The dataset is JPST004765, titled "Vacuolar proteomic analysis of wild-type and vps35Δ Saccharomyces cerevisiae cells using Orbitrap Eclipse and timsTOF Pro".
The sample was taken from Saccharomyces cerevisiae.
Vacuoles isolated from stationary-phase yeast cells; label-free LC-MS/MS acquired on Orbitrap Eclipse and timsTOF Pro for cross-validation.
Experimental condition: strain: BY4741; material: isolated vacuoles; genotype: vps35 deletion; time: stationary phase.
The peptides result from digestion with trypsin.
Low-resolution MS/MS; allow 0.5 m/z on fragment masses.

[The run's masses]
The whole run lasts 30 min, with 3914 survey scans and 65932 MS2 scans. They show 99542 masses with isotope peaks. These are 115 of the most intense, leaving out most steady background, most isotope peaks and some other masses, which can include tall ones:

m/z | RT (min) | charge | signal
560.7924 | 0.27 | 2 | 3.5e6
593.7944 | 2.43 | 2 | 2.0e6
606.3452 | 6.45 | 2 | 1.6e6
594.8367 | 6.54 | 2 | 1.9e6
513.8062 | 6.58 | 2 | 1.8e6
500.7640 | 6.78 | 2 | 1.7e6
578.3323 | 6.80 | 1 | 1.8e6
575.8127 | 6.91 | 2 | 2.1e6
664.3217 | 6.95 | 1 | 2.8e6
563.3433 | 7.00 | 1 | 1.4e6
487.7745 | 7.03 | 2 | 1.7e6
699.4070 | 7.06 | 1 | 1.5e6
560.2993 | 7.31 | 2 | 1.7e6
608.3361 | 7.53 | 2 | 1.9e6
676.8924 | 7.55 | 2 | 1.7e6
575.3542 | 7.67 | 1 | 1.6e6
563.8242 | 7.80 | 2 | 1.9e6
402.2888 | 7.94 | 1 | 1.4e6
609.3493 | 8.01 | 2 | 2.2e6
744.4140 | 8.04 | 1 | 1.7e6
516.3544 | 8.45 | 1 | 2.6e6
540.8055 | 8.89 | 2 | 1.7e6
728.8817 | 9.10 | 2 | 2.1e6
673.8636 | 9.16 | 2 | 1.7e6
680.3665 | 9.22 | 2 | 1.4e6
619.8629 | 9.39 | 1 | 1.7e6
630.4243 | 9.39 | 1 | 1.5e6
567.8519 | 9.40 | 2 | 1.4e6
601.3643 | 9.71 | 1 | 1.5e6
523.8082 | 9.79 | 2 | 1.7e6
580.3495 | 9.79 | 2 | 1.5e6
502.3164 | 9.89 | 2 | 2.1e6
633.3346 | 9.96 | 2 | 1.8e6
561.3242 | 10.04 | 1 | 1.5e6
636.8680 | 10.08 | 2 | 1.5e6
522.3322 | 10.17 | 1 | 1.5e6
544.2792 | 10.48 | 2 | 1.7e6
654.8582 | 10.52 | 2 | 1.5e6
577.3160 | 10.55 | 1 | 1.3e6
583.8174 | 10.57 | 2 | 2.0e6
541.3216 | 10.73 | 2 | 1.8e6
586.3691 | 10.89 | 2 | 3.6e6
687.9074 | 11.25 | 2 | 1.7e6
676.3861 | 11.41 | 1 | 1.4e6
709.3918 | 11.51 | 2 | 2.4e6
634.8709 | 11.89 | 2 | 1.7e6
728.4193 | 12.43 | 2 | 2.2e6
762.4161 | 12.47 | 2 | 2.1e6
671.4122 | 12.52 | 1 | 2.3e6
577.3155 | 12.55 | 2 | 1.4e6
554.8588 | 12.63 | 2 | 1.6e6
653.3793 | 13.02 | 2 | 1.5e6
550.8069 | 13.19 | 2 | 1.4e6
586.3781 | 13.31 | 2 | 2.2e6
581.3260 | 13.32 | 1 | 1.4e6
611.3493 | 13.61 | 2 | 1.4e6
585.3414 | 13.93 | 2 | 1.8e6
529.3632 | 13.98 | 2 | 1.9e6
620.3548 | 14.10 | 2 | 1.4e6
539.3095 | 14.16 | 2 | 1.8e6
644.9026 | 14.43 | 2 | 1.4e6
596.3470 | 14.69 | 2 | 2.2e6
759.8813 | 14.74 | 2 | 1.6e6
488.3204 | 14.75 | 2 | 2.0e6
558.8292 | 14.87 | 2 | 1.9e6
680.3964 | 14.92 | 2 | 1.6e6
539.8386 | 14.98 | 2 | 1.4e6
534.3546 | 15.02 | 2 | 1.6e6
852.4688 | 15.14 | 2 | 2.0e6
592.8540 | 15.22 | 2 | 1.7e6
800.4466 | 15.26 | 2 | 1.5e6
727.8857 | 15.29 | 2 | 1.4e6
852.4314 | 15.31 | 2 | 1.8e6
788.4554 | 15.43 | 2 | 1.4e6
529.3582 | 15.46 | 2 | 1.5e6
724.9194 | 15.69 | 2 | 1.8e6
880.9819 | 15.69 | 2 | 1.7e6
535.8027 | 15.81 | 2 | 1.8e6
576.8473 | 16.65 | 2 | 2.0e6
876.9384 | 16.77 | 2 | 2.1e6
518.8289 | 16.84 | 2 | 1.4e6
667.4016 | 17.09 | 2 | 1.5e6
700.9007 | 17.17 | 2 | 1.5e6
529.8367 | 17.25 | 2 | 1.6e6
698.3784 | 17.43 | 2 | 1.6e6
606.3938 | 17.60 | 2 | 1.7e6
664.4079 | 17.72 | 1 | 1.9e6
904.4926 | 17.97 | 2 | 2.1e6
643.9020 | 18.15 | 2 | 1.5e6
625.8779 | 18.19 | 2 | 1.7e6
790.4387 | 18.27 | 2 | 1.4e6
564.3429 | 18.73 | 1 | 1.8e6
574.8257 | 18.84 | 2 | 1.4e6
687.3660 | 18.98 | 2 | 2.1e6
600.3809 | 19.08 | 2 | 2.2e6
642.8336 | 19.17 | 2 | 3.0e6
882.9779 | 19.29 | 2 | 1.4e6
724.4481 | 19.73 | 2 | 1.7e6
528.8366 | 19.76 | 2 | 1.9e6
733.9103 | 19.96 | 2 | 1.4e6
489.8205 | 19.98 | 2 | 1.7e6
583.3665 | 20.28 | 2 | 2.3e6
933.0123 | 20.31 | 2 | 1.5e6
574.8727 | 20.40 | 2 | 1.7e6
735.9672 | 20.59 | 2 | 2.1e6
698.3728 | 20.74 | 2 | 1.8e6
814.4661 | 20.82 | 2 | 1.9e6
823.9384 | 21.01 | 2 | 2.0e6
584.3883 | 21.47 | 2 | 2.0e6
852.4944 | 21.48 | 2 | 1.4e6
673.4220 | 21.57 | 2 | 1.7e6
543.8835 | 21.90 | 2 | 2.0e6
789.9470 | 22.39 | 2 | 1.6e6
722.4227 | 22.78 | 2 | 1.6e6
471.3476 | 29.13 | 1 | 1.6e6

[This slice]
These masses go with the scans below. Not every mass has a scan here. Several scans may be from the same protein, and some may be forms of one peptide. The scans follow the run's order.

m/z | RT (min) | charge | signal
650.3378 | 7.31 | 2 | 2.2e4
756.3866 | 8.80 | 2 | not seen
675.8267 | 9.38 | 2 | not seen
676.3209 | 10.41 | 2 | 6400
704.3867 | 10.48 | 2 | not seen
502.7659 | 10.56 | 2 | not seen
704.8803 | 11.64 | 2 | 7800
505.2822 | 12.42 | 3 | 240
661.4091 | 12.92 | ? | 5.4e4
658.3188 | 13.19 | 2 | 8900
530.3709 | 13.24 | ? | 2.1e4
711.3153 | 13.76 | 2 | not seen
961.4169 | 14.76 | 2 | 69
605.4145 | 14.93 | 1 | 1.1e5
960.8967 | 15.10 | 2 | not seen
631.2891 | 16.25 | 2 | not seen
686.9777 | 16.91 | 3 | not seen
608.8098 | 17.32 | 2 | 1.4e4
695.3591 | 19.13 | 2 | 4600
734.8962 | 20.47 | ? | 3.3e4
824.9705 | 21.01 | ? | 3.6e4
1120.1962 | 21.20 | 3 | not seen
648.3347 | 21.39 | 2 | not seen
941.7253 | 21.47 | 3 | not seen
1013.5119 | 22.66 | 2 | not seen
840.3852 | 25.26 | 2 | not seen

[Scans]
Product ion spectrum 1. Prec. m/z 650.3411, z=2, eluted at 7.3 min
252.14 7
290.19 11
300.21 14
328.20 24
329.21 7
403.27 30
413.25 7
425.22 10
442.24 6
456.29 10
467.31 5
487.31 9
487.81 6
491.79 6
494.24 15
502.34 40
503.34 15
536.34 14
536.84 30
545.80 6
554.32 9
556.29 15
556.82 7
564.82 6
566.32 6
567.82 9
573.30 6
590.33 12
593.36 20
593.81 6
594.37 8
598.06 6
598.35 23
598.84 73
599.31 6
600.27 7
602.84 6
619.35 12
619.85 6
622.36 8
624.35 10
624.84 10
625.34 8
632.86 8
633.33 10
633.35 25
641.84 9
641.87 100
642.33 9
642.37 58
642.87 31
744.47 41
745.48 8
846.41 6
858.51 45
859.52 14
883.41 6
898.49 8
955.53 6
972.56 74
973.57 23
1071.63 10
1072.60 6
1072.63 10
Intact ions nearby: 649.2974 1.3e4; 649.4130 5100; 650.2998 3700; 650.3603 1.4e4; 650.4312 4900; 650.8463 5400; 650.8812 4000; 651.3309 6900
Marked peaks:
- y2+ +DR, 290.19
- y3+ +L, 403.27
- y4+ +V, 502.34
- y6+ +GK[Carbamidomethyl], 744.47
- y7+ +N, 858.51
- y8+ +N, 972.56
- y9+ +V, 1071.63
- y9++, 536.34
- y10++ +N, 593.36
- b3+ +NNV, 328.20
- b4+ +N, 442.24
- b5+ +N, 556.29
- y8-NH3+, 955.53
- b4-NH3+, 425.22
- a3+, 300.21
- y4+ isotope, 503.34
- y6+ isotope, 745.48
- y7+ isotope, 859.52
- y8+ isotope, 973.57
- y9+ isotope, 1072.60
Leading candidate: NNVNNGK[Carbamidomethyl]VLDR
Match probability: 75%

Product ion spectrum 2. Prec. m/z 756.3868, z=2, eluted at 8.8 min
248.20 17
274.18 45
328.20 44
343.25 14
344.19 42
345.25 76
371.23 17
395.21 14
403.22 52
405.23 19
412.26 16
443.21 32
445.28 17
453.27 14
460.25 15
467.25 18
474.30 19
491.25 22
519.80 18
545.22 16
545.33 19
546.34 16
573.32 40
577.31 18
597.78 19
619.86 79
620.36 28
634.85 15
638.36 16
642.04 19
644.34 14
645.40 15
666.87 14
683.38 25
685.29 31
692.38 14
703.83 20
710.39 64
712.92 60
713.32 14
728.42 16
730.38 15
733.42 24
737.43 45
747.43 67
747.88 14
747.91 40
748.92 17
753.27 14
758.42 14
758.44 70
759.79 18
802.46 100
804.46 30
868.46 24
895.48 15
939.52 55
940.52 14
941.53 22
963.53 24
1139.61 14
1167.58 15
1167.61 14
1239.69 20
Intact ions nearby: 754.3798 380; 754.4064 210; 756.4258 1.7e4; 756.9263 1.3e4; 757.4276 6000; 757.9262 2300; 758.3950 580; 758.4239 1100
Marked peaks:
- y2+ +TK, 248.20
- y3+ +P, 345.25
- y4+ +E, 474.30
- y6+ +LG, 644.34
- y8+ +GT, 802.46
- y9+ +H, 939.52
- y12++ +EGL, 619.86
- y13++ +K[Carboxymethyl], 712.92
- b2+ +SK[Carboxymethyl], 274.18
- b3+ +E, 403.22
- b4+ +G, 460.25
- b5+ +L, 573.32
- b6+ +H, 710.39
- b8+ +GT, 868.46
- b10++ +LG, 519.80
- b11+ +E, 1167.58
- b13++ +PT, 683.38
- y3-NH3+, 328.20
- y7-NH3+, 728.42
- b4-NH3+, 443.21
- b6-H2O+, 692.38
- b9-H2O+, 963.53
- a5+, 545.33
- a11+, 1139.61
- precursor-H2O++, 747.43
- y9+ isotope, 940.52
Leading candidate: SK[Carboxymethyl]EGLHGTLGEPTK
Match probability: 75%

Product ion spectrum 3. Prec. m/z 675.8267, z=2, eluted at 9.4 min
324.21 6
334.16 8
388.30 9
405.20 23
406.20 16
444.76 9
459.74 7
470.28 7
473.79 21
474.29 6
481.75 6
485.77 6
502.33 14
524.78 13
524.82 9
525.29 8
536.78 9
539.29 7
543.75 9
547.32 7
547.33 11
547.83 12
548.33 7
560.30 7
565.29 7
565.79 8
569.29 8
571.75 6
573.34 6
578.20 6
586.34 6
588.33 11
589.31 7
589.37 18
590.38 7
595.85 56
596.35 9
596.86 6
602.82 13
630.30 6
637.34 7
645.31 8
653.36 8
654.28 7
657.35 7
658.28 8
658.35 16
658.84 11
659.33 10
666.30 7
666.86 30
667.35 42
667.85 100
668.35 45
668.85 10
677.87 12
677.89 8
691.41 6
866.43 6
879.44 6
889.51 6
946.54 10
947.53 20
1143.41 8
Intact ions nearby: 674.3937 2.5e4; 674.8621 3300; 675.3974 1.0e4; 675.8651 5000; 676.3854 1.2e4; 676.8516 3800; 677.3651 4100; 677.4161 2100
Marked peaks:
- y4+, 388.30
- y5+ +N, 502.33
- y6+ +S, 589.37
- y8+ +DK[Carbamidomethyl], 889.51
- y9+ +G, 946.54
- y9++, 473.79
- y10++ +F, 547.33
- y11++ +P, 595.85
- b3+ +C[Carbamidomethyl]PF, 405.20
- b11++, 602.82
- precursor-H2O++, 666.86
- y6+ isotope, 590.38
Leading candidate: C[Carbamidomethyl]PFGDK[Carbamidomethyl]SNLAGK
Match probability: 75%

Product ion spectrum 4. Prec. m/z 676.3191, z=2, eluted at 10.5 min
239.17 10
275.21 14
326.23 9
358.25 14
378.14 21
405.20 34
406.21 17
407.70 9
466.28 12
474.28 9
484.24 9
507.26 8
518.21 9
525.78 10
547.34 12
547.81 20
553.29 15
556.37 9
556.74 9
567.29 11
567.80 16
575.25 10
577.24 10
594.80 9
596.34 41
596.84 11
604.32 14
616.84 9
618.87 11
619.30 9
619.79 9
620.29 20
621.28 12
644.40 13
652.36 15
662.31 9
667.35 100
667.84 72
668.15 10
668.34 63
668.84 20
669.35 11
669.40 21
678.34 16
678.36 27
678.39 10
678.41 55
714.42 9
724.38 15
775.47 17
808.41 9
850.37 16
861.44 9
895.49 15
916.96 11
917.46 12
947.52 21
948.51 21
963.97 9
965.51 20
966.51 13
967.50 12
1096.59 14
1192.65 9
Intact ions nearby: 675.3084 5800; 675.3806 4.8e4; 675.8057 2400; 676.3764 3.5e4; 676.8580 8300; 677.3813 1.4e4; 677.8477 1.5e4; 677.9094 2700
Marked peaks:
- y3+ +AGK, 275.21
- y7+, 775.47
- y9+ +GD, 947.52
- y10++ +F, 547.81
- y11++ +P, 596.34
- b3+ +C[Carbamidomethyl]PF, 405.20
- b5+ +GD, 577.24
- b7+ +K[Carboxymethyl]S, 850.37
- y5-H2O+, 484.24
- precursor-H2O++, 667.35
Leading candidate: C[Carbamidomethyl]PFGDK[Carboxymethyl]SNLAGK
Match probability: 75%

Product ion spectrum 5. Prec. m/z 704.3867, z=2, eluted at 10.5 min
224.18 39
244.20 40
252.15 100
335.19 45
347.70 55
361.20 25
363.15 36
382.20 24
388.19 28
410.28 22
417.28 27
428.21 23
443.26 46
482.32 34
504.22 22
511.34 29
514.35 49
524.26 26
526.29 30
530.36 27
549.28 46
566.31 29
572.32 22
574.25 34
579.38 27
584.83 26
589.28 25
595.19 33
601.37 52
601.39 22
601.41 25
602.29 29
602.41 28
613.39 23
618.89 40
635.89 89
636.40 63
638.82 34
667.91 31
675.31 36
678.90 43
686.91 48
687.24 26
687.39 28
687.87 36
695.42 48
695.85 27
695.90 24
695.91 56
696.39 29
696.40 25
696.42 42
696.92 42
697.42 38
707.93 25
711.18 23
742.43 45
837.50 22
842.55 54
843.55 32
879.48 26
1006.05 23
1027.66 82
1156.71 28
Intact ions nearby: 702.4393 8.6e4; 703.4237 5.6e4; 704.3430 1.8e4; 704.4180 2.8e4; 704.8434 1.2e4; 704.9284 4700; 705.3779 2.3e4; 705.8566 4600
Marked peaks:
- y3+ +IER, 417.28
- y4+ +L, 530.36
- y5+ +A, 601.37
- y7+ +QI, 842.55
- y8+ +K[Carbamidomethyl], 1027.66
- y8++, 514.35
- y9+ +E, 1156.71
- y10++ +N, 635.89
- b2+ +HN, 252.15
- b4+ +EK[Carbamidomethyl], 566.31
- b3-H2O+, 363.15
- b4-NH3+, 549.28
- a2+, 224.18
- precursor-H2O++, 695.42
- y7+ isotope, 843.55
Leading candidate: HNEK[Carbamidomethyl]QIALIER
Match probability: 90%

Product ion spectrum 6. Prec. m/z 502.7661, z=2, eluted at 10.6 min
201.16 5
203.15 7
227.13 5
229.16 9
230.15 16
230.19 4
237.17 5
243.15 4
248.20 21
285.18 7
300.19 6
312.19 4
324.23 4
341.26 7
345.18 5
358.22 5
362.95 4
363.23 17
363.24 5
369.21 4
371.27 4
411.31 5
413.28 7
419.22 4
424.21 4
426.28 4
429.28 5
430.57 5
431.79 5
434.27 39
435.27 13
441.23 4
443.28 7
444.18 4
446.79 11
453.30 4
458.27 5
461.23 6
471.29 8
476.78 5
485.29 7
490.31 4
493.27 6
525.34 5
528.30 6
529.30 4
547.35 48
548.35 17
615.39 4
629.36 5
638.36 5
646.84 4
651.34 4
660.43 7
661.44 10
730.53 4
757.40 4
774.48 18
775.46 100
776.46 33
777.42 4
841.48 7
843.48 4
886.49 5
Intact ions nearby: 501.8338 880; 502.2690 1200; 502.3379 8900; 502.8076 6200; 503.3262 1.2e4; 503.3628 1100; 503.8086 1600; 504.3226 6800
Marked peaks:
- y2+ +TK, 248.20
- y3+ +D, 363.23
- y4+ +A, 434.27
- y5+ +I, 547.35
- y6+ +I, 660.43
- y7+ +N[Deamidated], 775.46
- b2+ +TQ, 230.15
- b4+ +N[Deamidated]I, 458.27
- y8-NH3+, 886.49
- b4-NH3+, 441.23
- b8-NH3+, 841.48
- y4+ isotope, 435.27
- y5+ isotope, 548.35
- y7+ isotope, 776.46
Leading candidate: TQN[Deamidated]IIADTK
Match probability: 90%
Other contenders: TQ[Deamidated]NIIADTK, probability 5%
The site of the modification is ambiguous.

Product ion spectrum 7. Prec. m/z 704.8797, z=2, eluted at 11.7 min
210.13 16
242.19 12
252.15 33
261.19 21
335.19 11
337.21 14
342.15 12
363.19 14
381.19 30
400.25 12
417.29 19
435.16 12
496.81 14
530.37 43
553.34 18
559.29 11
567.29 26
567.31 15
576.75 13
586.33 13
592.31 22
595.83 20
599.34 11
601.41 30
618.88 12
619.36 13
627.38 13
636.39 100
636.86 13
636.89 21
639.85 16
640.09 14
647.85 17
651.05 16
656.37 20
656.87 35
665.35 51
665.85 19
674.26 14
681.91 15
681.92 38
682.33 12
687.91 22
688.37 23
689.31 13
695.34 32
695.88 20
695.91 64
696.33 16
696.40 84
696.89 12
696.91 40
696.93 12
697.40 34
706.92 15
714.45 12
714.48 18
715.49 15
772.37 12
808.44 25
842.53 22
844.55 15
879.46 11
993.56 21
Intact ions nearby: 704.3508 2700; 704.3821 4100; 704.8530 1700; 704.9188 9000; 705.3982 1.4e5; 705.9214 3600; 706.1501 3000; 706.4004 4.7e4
Relative to scan 5, this peptide measures about 0.99 Da heavier. Shared peaks include scan 5's b2+, y3+, y4+, y5+, y7+ and y10++.
Marked peaks:
- y3+ +IER, 417.29
- y4+ +L, 530.37
- y5+ +A, 601.41
- y6+ +I, 714.48
- y7+ +Q, 842.53
- y10++ +NEK[Carboxymethyl], 636.39
- b2+ +HN, 252.15
- b3+ +E, 381.19
- b4+ +K[Carboxymethyl], 567.29
- b5+ +Q, 695.34
- b6+ +I, 808.44
- b7+ +A, 879.46
- y3-NH3+, 400.25
- b3-H2O+, 363.19
- precursor-H2O++, 695.91
Leading candidate: HNEK[Carboxymethyl]QIALIER
Match probability: 75%

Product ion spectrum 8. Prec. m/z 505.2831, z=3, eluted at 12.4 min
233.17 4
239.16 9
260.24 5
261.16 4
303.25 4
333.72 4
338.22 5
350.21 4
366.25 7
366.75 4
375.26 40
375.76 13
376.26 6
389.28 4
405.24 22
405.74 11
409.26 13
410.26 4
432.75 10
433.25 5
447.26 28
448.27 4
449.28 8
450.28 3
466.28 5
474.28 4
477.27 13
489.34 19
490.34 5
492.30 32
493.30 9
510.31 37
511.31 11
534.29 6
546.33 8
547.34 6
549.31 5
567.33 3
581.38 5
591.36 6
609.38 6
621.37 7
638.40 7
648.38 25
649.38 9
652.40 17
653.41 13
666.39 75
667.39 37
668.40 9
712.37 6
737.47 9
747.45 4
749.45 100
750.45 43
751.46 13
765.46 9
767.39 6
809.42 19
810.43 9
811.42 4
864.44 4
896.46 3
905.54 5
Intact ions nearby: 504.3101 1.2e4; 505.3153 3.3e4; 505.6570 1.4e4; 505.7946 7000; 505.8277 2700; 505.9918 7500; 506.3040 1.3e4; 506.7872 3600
Marked peaks:
- y3+ +VGK, 303.25
- y4+ +K[Carboxymethyl], 489.34
- y5+ +Y, 652.40
- y6+ +P, 749.45
- y6++, 375.26
- y8+ +GV, 905.54
- b2+ +HT, 239.16
- b3+ +V, 338.22
- b4+ +A, 409.26
- b5+ +T, 510.31
- b6+ +V, 609.38
- b7+ +G, 666.39
- b7++, 333.72
- b8+ +V, 765.46
- b5-H2O+, 492.30
- b6-H2O+, 591.36
- b7-H2O+, 648.38
- b8-H2O+, 747.45
- a6+, 581.38
- b4+ isotope, 410.26
- y4+ isotope, 490.34
- b5-H2O+ isotope, 493.30
- b5+ isotope, 511.31
- b7-H2O+ isotope, 649.38
- b7+ isotope, 667.39
- y6+ isotope, 750.45
Leading candidate: HTVATVGVPYK[Carboxymethyl]VGK
Match probability: 70%

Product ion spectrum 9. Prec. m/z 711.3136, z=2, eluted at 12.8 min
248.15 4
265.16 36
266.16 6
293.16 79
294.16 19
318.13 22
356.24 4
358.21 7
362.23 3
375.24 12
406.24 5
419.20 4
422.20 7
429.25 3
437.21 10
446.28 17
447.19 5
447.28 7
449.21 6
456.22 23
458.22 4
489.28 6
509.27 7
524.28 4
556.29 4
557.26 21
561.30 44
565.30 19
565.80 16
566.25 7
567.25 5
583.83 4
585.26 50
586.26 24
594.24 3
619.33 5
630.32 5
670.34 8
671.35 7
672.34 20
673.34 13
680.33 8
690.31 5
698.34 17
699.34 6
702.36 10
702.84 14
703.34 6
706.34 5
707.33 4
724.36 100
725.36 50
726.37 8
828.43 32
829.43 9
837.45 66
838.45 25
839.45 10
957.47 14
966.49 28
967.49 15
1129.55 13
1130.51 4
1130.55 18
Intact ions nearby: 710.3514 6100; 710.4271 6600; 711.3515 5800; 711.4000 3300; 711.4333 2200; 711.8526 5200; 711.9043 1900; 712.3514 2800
Marked peaks:
- y3+ +NNK, 375.24
- y4+ +A, 446.28
- y5+ +D, 561.30
- y6+ +Y, 724.36
- y7+ +I, 837.45
- y7++, 419.20
- y8+ +E, 966.49
- y9+ +Y, 1129.55
- y9++, 565.30
- b2+ +YE, 293.16
- b3+ +Y, 456.22
- b4+ +E, 585.26
- b5+ +I, 698.34
- y3-NH3+, 358.21
- y4-NH3+, 429.25
- y6-H2O+, 706.34
- b5-H2O+, 680.33
- a2+, 265.16
- a4+, 557.26
- a5+, 670.34
- precursor-H2O++, 702.36
- y4+ isotope, 447.19
- b4+ isotope, 586.26
- b5+ isotope, 699.34
- y6+ isotope, 725.36
- y7+ isotope, 838.45
- y8+ isotope, 967.49
- y9+ isotope, 1130.51
Leading candidate: YEYEIYDANNK
Match probability: 99%

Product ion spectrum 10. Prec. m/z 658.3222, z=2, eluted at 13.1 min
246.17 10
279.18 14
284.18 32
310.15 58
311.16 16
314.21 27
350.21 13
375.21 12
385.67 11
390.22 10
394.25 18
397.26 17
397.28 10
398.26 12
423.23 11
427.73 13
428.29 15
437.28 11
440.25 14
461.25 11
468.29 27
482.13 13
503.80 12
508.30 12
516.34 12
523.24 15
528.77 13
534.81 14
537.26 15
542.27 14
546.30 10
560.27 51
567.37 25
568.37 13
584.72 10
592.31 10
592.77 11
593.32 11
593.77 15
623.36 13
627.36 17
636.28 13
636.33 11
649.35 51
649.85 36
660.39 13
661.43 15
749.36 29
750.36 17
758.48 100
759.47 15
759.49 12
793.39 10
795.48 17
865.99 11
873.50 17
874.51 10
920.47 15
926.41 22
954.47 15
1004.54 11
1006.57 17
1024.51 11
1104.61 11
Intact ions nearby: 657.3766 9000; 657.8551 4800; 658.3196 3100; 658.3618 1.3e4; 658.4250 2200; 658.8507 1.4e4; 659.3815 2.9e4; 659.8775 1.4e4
Marked peaks:
- y3+ +GAH, 284.18
- y4+ +L, 397.26
- y5+ +A, 468.29
- y6+ +V, 567.37
- y10+, 1006.57
- y10++, 503.80
- b3+ +HGD, 310.15
- b6+ +PDN, 636.28
- b7+ +I, 749.36
- y11-NH3+, 1104.61
- precursor-H2O++, 649.35
- b7+ isotope, 750.36
Leading candidate: HGDPDNIVALGAH
Match probability: 99%

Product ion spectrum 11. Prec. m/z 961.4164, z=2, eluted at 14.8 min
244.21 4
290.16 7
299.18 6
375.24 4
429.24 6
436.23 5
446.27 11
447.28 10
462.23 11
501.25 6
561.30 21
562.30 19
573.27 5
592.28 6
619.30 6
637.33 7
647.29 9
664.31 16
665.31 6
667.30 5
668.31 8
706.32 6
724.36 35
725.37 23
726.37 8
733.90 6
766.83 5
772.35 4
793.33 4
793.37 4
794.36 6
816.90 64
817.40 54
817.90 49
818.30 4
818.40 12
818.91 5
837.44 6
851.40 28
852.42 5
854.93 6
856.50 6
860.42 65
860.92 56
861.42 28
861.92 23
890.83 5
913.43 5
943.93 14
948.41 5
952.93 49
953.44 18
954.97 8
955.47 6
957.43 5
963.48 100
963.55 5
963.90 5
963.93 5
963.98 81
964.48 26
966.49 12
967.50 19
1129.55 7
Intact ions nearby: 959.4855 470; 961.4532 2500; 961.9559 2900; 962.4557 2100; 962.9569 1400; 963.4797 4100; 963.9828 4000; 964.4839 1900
Relative to scan 9, this peptide measures about 500.21 Da heavier. Recurring here: that scan's y3+, y4+, y5+, y6+, y7+, y8+ and y9+. Shifted by that mass: scan 9's b2+ to 793.37 (b7+ here).
Marked peaks:
- y3+ +NNK, 375.24
- y4+ +A, 446.27
- y5+ +D, 561.30
- y6+ +Y, 724.36
- y7+ +I, 837.44
- y8+ +E, 966.49
- y9+ +Y, 1129.55
- y13++, 816.90
- y14++ +S, 860.42
- b3+ +MAS, 290.16
- b5+ +PN, 501.25
- b6+ +Y, 664.31
- b7+ +E, 793.37
- y2-NH3+, 244.21
- y4-NH3+, 429.24
- y6-H2O+, 706.32
- y8-H2O+, 948.41
- y14-H2O++, 851.40
- b6-NH3+, 647.29
- b6+ isotope, 665.31
Leading candidate: MASPNYEYEIYDANNK
Match probability: 99%

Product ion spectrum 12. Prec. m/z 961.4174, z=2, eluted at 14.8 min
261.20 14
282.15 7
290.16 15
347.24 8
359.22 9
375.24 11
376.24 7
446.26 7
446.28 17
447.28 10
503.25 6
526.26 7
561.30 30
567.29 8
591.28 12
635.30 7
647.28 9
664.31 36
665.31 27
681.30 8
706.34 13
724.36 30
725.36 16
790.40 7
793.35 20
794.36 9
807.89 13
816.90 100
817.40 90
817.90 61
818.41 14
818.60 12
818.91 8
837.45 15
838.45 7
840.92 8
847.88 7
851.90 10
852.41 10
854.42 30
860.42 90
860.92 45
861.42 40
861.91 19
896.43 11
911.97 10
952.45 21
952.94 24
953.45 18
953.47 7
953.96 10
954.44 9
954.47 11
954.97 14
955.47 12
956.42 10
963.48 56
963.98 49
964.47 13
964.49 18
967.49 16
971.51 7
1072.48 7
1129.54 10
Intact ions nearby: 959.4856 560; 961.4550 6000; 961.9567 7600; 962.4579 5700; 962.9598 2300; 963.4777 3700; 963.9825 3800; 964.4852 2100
The same precursor as scan 11 and at about the same time. The peaks in common include scan 11's y3+, y4+, y5+, y6+, y7+, y9+, y13++ and y14++.
Marked peaks:
- y2+ +NK, 261.20
- y3+ +N, 375.24
- y4+ +A, 446.28
- y5+ +D, 561.30
- y6+ +Y, 724.36
- y7+ +I, 837.45
- y9+ +YE, 1129.54
- y13++, 816.90
- y14++ +S, 860.42
- b3+ +MAS, 290.16
- b6+ +PNY, 664.31
- b7+ +E, 793.35
- y6-H2O+, 706.34
- b6-NH3+, 647.28
- a4+, 359.22
- precursor-H2O++, 952.45
- y6+ isotope, 725.36
- b7+ isotope, 794.36
- y7+ isotope, 838.45
Leading candidate: MASPNYEYEIYDANNK
Match probability: 99%

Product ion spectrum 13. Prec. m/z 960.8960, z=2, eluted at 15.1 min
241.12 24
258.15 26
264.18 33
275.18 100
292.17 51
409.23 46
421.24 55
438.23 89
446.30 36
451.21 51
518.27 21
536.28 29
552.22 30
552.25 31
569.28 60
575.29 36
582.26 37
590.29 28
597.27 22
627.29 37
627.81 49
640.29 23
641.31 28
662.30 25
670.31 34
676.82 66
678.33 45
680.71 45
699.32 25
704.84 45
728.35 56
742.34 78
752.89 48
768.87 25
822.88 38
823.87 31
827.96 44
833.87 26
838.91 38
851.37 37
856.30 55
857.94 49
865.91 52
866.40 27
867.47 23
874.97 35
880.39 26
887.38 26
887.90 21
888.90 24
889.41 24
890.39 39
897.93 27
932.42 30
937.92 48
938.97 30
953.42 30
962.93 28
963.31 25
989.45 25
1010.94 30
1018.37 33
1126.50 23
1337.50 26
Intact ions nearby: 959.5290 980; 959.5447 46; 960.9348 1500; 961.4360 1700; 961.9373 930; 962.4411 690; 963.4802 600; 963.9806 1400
Marked peaks:
- y2+ +QQ, 275.18
- y3+ +Y, 438.23
- y4+ +M, 569.28
- y7+ +YQE, 989.45
- y8+ +H, 1126.50
- y9++ +Q, 627.81
- b4+, 421.24
- b5+ +D, 536.28
- b14++, 887.90
- y2-NH3+, 258.15
- y4-NH3+, 552.22
- b5-H2O+, 518.27
- a3+, 292.17
- b8+ or y14++, 932.42
Leading candidate: GYVTDMQHYQEMYQQ
Match probability: 99%

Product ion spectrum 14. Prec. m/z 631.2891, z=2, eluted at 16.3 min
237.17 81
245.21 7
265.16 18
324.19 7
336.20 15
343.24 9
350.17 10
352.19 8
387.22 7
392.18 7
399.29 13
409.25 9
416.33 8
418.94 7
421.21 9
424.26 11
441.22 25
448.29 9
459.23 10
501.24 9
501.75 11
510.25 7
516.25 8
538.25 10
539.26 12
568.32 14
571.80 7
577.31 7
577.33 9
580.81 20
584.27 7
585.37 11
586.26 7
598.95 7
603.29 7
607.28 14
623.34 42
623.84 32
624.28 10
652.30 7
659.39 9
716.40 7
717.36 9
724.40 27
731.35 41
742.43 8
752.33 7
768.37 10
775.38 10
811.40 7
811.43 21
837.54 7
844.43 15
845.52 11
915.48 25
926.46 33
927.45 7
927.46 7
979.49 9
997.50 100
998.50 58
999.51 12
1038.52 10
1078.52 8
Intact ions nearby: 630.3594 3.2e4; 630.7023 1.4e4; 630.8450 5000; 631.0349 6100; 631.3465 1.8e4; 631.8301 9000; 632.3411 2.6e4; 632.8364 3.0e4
Marked peaks:
- y4+, 448.29
- y5+ +E, 577.33
- y6+ +F, 724.40
- y7+ +S, 811.43
- y8+ +D, 926.46
- y9+ +A, 997.50
- y10++ +Y, 580.81
- b2+ +TY, 265.16
- b3+ +A, 336.20
- b5+ +DS, 538.25
- y9-H2O+, 979.49
- y10-H2O++, 571.80
- a2+, 237.17
- a5+, 510.25
- y8+ isotope, 927.45
- y9+ isotope, 998.50
Leading candidate: TYADSFEGFPK
Match probability: 99%

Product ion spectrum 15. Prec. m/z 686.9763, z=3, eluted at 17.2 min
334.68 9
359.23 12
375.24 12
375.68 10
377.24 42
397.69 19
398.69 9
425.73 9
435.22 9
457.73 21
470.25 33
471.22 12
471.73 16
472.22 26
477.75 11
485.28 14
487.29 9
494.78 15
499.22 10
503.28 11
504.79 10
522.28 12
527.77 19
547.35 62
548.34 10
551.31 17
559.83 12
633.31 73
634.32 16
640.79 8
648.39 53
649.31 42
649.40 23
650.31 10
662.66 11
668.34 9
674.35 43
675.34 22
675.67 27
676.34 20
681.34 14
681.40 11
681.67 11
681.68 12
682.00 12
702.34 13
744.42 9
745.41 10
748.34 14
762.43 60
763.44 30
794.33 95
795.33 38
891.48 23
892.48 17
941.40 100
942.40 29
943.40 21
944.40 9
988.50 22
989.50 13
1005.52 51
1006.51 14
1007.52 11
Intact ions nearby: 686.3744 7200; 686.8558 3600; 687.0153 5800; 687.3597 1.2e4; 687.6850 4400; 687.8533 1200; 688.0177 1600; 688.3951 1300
Marked peaks:
- y3+ +ETK, 377.24
- y5+ +GI, 547.35
- y6+ +T, 648.39
- y7+ +N, 762.43
- y8+ +E, 891.48
- y9+ +N, 1005.52
- y9++, 503.28
- y10++ +L, 559.83
- y11++ +F, 633.31
- b6+, 794.33
- b6++, 397.69
- b7+ +F, 941.40
- b8++ +L, 527.77
- y3-H2O+, 359.23
- y7-H2O+, 744.42
- y7-NH3+, 745.41
- precursor-H2O+++, 681.34
- y5+ isotope, 548.34
- y7+ isotope, 763.44
- b6+ isotope, 795.33
- y8+ isotope, 892.48
- b7+ isotope, 942.40
- y9+ isotope, 1006.51
Leading candidate: GHFQ[Deamidated]YC[Carbamidomethyl]FLNENTGIETK
Match probability: 75%

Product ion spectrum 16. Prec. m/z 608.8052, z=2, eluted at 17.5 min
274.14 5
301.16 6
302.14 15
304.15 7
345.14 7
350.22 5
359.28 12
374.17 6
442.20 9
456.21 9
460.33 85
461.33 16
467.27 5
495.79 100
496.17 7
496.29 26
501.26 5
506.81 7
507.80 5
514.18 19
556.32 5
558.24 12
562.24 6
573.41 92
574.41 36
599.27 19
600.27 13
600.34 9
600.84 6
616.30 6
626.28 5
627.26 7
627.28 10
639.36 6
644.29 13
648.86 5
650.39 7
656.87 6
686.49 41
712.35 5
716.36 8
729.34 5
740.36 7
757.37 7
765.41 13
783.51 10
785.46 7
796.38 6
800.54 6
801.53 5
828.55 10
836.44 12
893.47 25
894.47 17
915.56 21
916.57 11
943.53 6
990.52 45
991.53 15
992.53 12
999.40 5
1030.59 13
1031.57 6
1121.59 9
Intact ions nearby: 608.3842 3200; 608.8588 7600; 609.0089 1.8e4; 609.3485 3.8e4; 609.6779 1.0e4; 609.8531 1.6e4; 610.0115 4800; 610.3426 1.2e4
Marked peaks:
- y3+ +AIR, 359.28
- y4+ +T, 460.33
- y5+ +I, 573.41
- y6+ +L, 686.49
- y7+ +N, 800.54
- y8+ +D, 915.56
- y9+ +D, 1030.59
- b3+ +DAD, 302.14
- b6+ +DNL, 644.29
- b7+ +I, 757.37
- y5-NH3+, 556.32
- y7-NH3+, 783.51
- b5-NH3+, 514.18
- b6-H2O+, 626.28
- b6-NH3+, 627.28
- b7-NH3+, 740.36
- a3+, 274.14
- a6+, 616.30
- a7+, 729.34
- y4+ isotope, 461.33
- y5+ isotope, 574.41
- y8+ isotope, 916.57
- y9+ isotope, 1031.57
Leading candidate: DADDNLITAIR
Match probability: 90%

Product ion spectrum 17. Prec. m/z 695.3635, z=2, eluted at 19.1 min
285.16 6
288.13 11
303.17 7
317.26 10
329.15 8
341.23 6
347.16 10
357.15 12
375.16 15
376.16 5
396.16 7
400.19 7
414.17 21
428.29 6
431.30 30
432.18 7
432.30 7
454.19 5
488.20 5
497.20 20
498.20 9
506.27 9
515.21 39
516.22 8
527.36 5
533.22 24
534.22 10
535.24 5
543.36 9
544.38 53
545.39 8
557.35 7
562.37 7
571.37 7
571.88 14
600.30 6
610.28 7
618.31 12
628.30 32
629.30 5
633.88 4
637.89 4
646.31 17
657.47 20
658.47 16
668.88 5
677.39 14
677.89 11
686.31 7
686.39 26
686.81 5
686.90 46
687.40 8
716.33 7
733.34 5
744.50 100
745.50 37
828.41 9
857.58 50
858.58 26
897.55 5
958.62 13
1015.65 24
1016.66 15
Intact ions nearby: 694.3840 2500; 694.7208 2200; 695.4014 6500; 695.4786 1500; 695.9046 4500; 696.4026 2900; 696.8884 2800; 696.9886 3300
Marked peaks:
- y3+ +VAK, 317.26
- y4+ +N, 431.30
- y5+ +L, 544.38
- y6+ +L, 657.47
- y7+ +S, 744.50
- y8+ +I, 857.58
- y9+ +T, 958.62
- y10+ +G, 1015.65
- y13++ +DGS, 637.89
- b3+ +DDG, 288.13
- b4+ +S, 375.16
- b5+ +G, 432.18
- b6+ +T, 533.22
- b7+ +I, 646.31
- b8+ +S, 733.34
- y5-NH3+, 527.36
- b4-H2O+, 357.15
- b5-H2O+, 414.17
- b6-H2O+, 515.21
- b7-H2O+, 628.30
- b9-H2O+, 828.41
- a4+, 347.16
- a7+, 618.31
- precursor-H2O++, 686.39
- b4+ isotope, 376.16
- b6+ isotope, 534.22
- y5+ isotope, 545.39
- b7-H2O+ isotope, 629.30
- y7+ isotope, 745.50
- y8+ isotope, 858.58
- y10+ isotope, 1016.66
Leading candidate: DDGSGTISLLNVAK
Match probability: 99%

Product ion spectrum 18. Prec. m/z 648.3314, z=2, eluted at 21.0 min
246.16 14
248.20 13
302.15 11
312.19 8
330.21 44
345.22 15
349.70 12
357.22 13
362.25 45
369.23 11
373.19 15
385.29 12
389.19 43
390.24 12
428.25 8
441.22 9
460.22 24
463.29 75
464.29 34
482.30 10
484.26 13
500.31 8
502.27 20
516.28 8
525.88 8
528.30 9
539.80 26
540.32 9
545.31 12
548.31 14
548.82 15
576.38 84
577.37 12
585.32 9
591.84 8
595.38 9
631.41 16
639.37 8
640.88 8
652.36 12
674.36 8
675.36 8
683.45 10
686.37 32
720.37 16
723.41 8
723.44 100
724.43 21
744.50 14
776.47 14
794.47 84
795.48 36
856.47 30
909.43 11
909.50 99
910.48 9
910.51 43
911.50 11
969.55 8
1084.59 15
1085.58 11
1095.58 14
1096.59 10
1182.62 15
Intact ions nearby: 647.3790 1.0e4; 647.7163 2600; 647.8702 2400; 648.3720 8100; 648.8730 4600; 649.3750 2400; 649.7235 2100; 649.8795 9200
Marked peaks:
- y2+ +TK, 248.20
- y3+ +N, 362.25
- y4+ +T, 463.29
- y5+ +I, 576.38
- y6+ +F, 723.44
- y7+ +A, 794.47
- y8+ +D, 909.50
- y9+ +W, 1095.58
- y9++, 548.31
- y10+ +S, 1182.62
- y10++, 591.84
- b4+, 502.27
- b6+ +AF, 720.37
- y3-NH3+, 345.22
- y7-H2O+, 776.47
- b3-H2O+, 369.23
- b4-H2O+, 484.26
- a5+, 545.31
- precursor-H2O++, 639.37
- y5+ isotope, 577.37
- y6+ isotope, 724.43
- y7+ isotope, 795.48
- y8+ isotope, 910.48
- y9+ isotope, 1096.59
Leading candidate: LSWDAFITNTK
Match probability: 99%

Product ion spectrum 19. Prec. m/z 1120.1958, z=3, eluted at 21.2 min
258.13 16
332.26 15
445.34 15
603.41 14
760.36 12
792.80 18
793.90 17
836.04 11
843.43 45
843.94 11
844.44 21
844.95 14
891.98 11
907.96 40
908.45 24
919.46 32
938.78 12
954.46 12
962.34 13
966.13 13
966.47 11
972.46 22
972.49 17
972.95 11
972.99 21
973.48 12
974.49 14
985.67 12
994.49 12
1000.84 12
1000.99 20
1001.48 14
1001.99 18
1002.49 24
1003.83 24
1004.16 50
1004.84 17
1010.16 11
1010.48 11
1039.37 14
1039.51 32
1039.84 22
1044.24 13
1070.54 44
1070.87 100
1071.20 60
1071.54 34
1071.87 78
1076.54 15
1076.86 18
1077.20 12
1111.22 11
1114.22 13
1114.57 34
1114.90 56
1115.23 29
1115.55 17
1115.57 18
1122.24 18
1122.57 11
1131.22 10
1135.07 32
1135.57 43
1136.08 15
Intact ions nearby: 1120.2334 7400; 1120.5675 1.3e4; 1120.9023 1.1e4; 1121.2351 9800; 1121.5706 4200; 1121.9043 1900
Marked peaks:
- y3+ +SLL, 332.26
- y4+ +I, 445.34
- y6+ +GT, 603.41
- y23++, 1135.57
- b9+, 919.46
- b17++, 843.43
- b18++ +E, 907.96
- b20++ +EG, 1000.99
- b19++ or b30+++, 972.46
- precursor-H2O+++, 1114.57
Leading candidate: HGDPDNIVALGAHSDSVEEGPGINDDGSGTISLL
Match probability: 90%

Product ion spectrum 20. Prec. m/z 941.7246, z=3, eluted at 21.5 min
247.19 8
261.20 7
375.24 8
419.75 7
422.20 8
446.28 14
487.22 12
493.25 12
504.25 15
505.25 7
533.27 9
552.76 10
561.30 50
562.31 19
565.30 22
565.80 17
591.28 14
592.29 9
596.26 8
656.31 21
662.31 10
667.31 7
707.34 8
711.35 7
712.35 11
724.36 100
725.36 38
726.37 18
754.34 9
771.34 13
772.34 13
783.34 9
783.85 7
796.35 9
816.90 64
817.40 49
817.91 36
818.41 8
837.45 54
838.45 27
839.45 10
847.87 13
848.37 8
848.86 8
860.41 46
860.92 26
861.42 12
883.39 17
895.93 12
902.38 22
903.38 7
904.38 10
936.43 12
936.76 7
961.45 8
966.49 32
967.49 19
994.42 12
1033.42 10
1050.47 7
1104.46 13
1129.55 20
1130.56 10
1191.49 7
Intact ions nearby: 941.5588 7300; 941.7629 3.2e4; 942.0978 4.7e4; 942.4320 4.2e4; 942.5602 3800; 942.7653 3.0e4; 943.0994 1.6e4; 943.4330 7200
Against scan 12, this peptide measures about 901.33 Da heavier. Recurring here: scan 12's y3+, y4+, y5+, y6+, y7+, y9+, y13++ and y14++. Shifted by that mass: scan 12's b3+ to 1191.49 (b10+ here).
Marked peaks:
- y2+ +NK, 261.20
- y3+ +N, 375.24
- y4+ +A, 446.28
- y5+ +D, 561.30
- y6+ +Y, 724.36
- y7+ +I, 837.45
- y8+ +E, 966.49
- y9+ +Y, 1129.55
- y9++, 565.30
- y11++ +YE, 711.35
- y13++ +PN, 816.90
- y14++ +S, 860.41
- y15++ +A, 895.93
- y16++ +M, 961.45
- b2+ +VF, 247.19
- b4+ +MD, 493.25
- b5+ +Y, 656.31
- b6+ +D, 771.34
- b7+ +M, 902.38
- b8+ +M, 1033.42
- b9+ +A, 1104.46
- b10+ +S, 1191.49
- b13++ +PNY, 783.34
- b14++ +E, 847.87
- b17++ +YEI, 1050.47
- y6-NH3+, 707.34
- y5+ isotope, 562.31
- y6+ isotope, 725.36
- y7+ isotope, 838.45
- b7+ isotope, 903.38
- y8+ isotope, 967.49
- y9+ isotope, 1130.56
Leading candidate: VFMDYDMMASPNYEYEIYDANNK
Match probability: 99%

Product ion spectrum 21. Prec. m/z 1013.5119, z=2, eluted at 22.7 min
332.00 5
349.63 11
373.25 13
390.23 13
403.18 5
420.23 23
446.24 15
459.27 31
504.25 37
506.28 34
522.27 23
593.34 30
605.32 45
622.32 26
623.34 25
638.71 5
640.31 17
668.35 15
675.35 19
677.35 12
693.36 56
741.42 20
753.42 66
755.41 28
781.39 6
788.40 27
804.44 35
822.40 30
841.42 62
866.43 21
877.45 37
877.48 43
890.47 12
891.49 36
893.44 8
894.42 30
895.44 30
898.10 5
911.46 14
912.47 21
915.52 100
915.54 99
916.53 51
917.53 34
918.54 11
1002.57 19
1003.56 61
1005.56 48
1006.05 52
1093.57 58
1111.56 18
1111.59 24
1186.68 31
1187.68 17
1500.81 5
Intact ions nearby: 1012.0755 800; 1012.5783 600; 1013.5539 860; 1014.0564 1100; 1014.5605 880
Marked peaks:
- y9+, 915.52
- y10+ +S, 1002.57
- y12+ +AL, 1186.68
- y15++ +TAF, 753.42
- b4+, 420.23
- b7+ +TTA, 693.36
- b9+ +FA, 911.46
- b11+ +LS, 1111.59
- b4-NH3+, 403.18
- b5-NH3+, 504.25
- b7-H2O+, 675.35
- b8-H2O+, 822.40
- b9-H2O+, 893.44
- b9-NH3+, 894.42
- b11-H2O+, 1093.57
- b6-NH3+ or y6-NH3+, 605.32
- b6+ or y6+, 622.32
- y12+ isotope, 1187.68
Leading candidate: SFANTTAFALSPPVDGFVGK
Match probability: 90%

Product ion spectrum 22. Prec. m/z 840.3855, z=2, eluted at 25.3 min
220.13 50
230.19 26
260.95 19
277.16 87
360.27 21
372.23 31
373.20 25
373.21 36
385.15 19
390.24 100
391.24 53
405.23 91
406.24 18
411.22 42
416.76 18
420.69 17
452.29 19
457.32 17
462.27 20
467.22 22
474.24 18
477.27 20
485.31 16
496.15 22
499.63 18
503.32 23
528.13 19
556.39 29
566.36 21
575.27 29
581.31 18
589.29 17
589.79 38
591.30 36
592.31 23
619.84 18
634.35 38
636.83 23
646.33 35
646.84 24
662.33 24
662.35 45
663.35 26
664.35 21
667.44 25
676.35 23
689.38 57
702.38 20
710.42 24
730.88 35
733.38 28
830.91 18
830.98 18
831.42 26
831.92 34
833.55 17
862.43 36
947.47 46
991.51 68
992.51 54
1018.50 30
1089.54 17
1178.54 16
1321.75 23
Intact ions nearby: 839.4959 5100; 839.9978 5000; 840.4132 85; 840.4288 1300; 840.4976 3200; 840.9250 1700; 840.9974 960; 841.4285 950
Marked peaks:
- y2+ +SN, 220.13
- y3+ +G, 277.16
- y4+ +L, 390.24
- y5+ +L, 503.32
- y7+ +EG, 689.38
- y9+ +EE, 947.47
- y10+ +A, 1018.50
- y11+ +A, 1089.54
- b3+ +FAW, 405.23
- b4+ +W, 591.30
- b5+ +A, 662.35
- b6+ +A, 733.38
- b7+ +E, 862.43
- b8+ +E, 991.51
- y4-H2O+, 372.23
- y4-NH3+, 373.21
- y5-H2O+, 485.31
- a5+, 634.35
- precursor-H2O++, 831.42
- b3+ isotope, 406.24
- b8+ isotope, 992.51
Leading candidate: FAWWAAEEEGLLGSN
Match probability: 99%

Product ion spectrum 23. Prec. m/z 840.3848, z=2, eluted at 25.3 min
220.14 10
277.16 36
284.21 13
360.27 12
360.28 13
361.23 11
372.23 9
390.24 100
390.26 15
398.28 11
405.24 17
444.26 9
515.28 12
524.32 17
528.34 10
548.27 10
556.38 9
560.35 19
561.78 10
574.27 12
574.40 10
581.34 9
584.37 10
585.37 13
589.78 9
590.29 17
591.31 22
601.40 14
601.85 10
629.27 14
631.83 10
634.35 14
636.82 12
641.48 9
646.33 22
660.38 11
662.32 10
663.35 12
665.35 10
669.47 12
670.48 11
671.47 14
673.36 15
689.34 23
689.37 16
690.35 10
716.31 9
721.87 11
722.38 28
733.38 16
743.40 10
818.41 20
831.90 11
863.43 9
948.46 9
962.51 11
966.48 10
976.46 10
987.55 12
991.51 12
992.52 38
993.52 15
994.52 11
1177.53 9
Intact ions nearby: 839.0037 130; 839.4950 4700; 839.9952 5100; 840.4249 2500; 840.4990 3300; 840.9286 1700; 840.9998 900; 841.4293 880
The same precursor as scan 22 and at about the same time. Shared peaks include scan 22's b4+, b5+, b6+, b8+, y2+, y3+, y4+ and y7+.
Marked peaks:
- y2+ +SN, 220.14
- y3+ +G, 277.16
- y4+ +L, 390.24
- y6+ +GL, 560.35
- y7+ +E, 689.34
- y8+ +E, 818.41
- b3+ +FAW, 405.24
- b4+ +W, 591.31
- b5+ +A, 662.32
- b6+ +A, 733.38
- b8+ +EE, 991.51
- b10+ +EG, 1177.53
- y4-H2O+, 372.23
- a5+, 634.35
Leading candidate: FAWWAAEEEGLLGSN
Match probability: 99%

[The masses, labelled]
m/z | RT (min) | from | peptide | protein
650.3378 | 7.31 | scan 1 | NNVNNGK[Carbamidomethyl]VLDR (uncertain) | APE3, if the peptide is right
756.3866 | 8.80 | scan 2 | SK[Carboxymethyl]EGLHGTLGEPTK (uncertain) | APE3, if the peptide is right
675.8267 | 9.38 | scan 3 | C[Carbamidomethyl]PFGDK[Carbamidomethyl]SNLAGK (uncertain) | APE3, if the peptide is right
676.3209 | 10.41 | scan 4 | C[Carbamidomethyl]PFGDK[Carboxymethyl]SNLAGK (uncertain) | APE3, if the peptide is right
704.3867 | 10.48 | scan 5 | HNEK[Carbamidomethyl]QIALIER | APE3
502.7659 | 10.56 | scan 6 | TQN[Deamidated]IIADTK (site uncertain) | APE3
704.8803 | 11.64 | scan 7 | HNEK[Carboxymethyl]QIALIER (uncertain) | APE3, if the peptide is right
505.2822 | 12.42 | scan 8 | HTVATVGVPYK[Carboxymethyl]VGK (uncertain) | APE3, if the peptide is right
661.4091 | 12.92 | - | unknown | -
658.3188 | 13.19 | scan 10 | HGDPDNIVALGAH | APE3
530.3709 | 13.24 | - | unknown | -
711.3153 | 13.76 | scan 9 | YEYEIYDANNK | APE3
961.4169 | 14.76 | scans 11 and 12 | MASPNYEYEIYDANNK | APE3
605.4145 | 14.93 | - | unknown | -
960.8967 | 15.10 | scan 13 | GYVTDMQHYQEMYQQ | ACS2
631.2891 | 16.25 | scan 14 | TYADSFEGFPK | APE3
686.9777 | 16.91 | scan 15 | GHFQ[Deamidated]YC[Carbamidomethyl]FLNENTGIETK (uncertain) | EMP24, if the peptide is right
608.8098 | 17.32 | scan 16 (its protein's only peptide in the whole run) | DADDNLITAIR | OPY2 (rests on one peptide)
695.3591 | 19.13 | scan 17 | DDGSGTISLLNVAK | APE3
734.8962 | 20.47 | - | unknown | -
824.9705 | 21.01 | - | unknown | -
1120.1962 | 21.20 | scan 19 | HGDPDNIVALGAHSDSVEEGPGINDDGSGTISLL | APE3
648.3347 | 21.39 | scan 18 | LSWDAFITNTK | APE3
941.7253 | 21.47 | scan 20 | VFMDYDMMASPNYEYEIYDANNK | APE3
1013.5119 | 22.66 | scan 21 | SFANTTAFALSPPVDGFVGK | APE3
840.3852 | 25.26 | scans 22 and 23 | FAWWAAEEEGLLGSN | APE3

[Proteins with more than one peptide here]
- Scans 5, 6, 9, 10, 11, 12, 14, 17, 18, 19, 20, 21, 22 and 23: 12 peptides of Aminopeptidase Y (APE3, P37302). These scans cover residues 159-178, 200-210, 293-339, 352-366, 382-404, 481-491 and 499-509 of its 537 residues. Scans 1, 2, 3, 4, 7 and 8 may belong here too.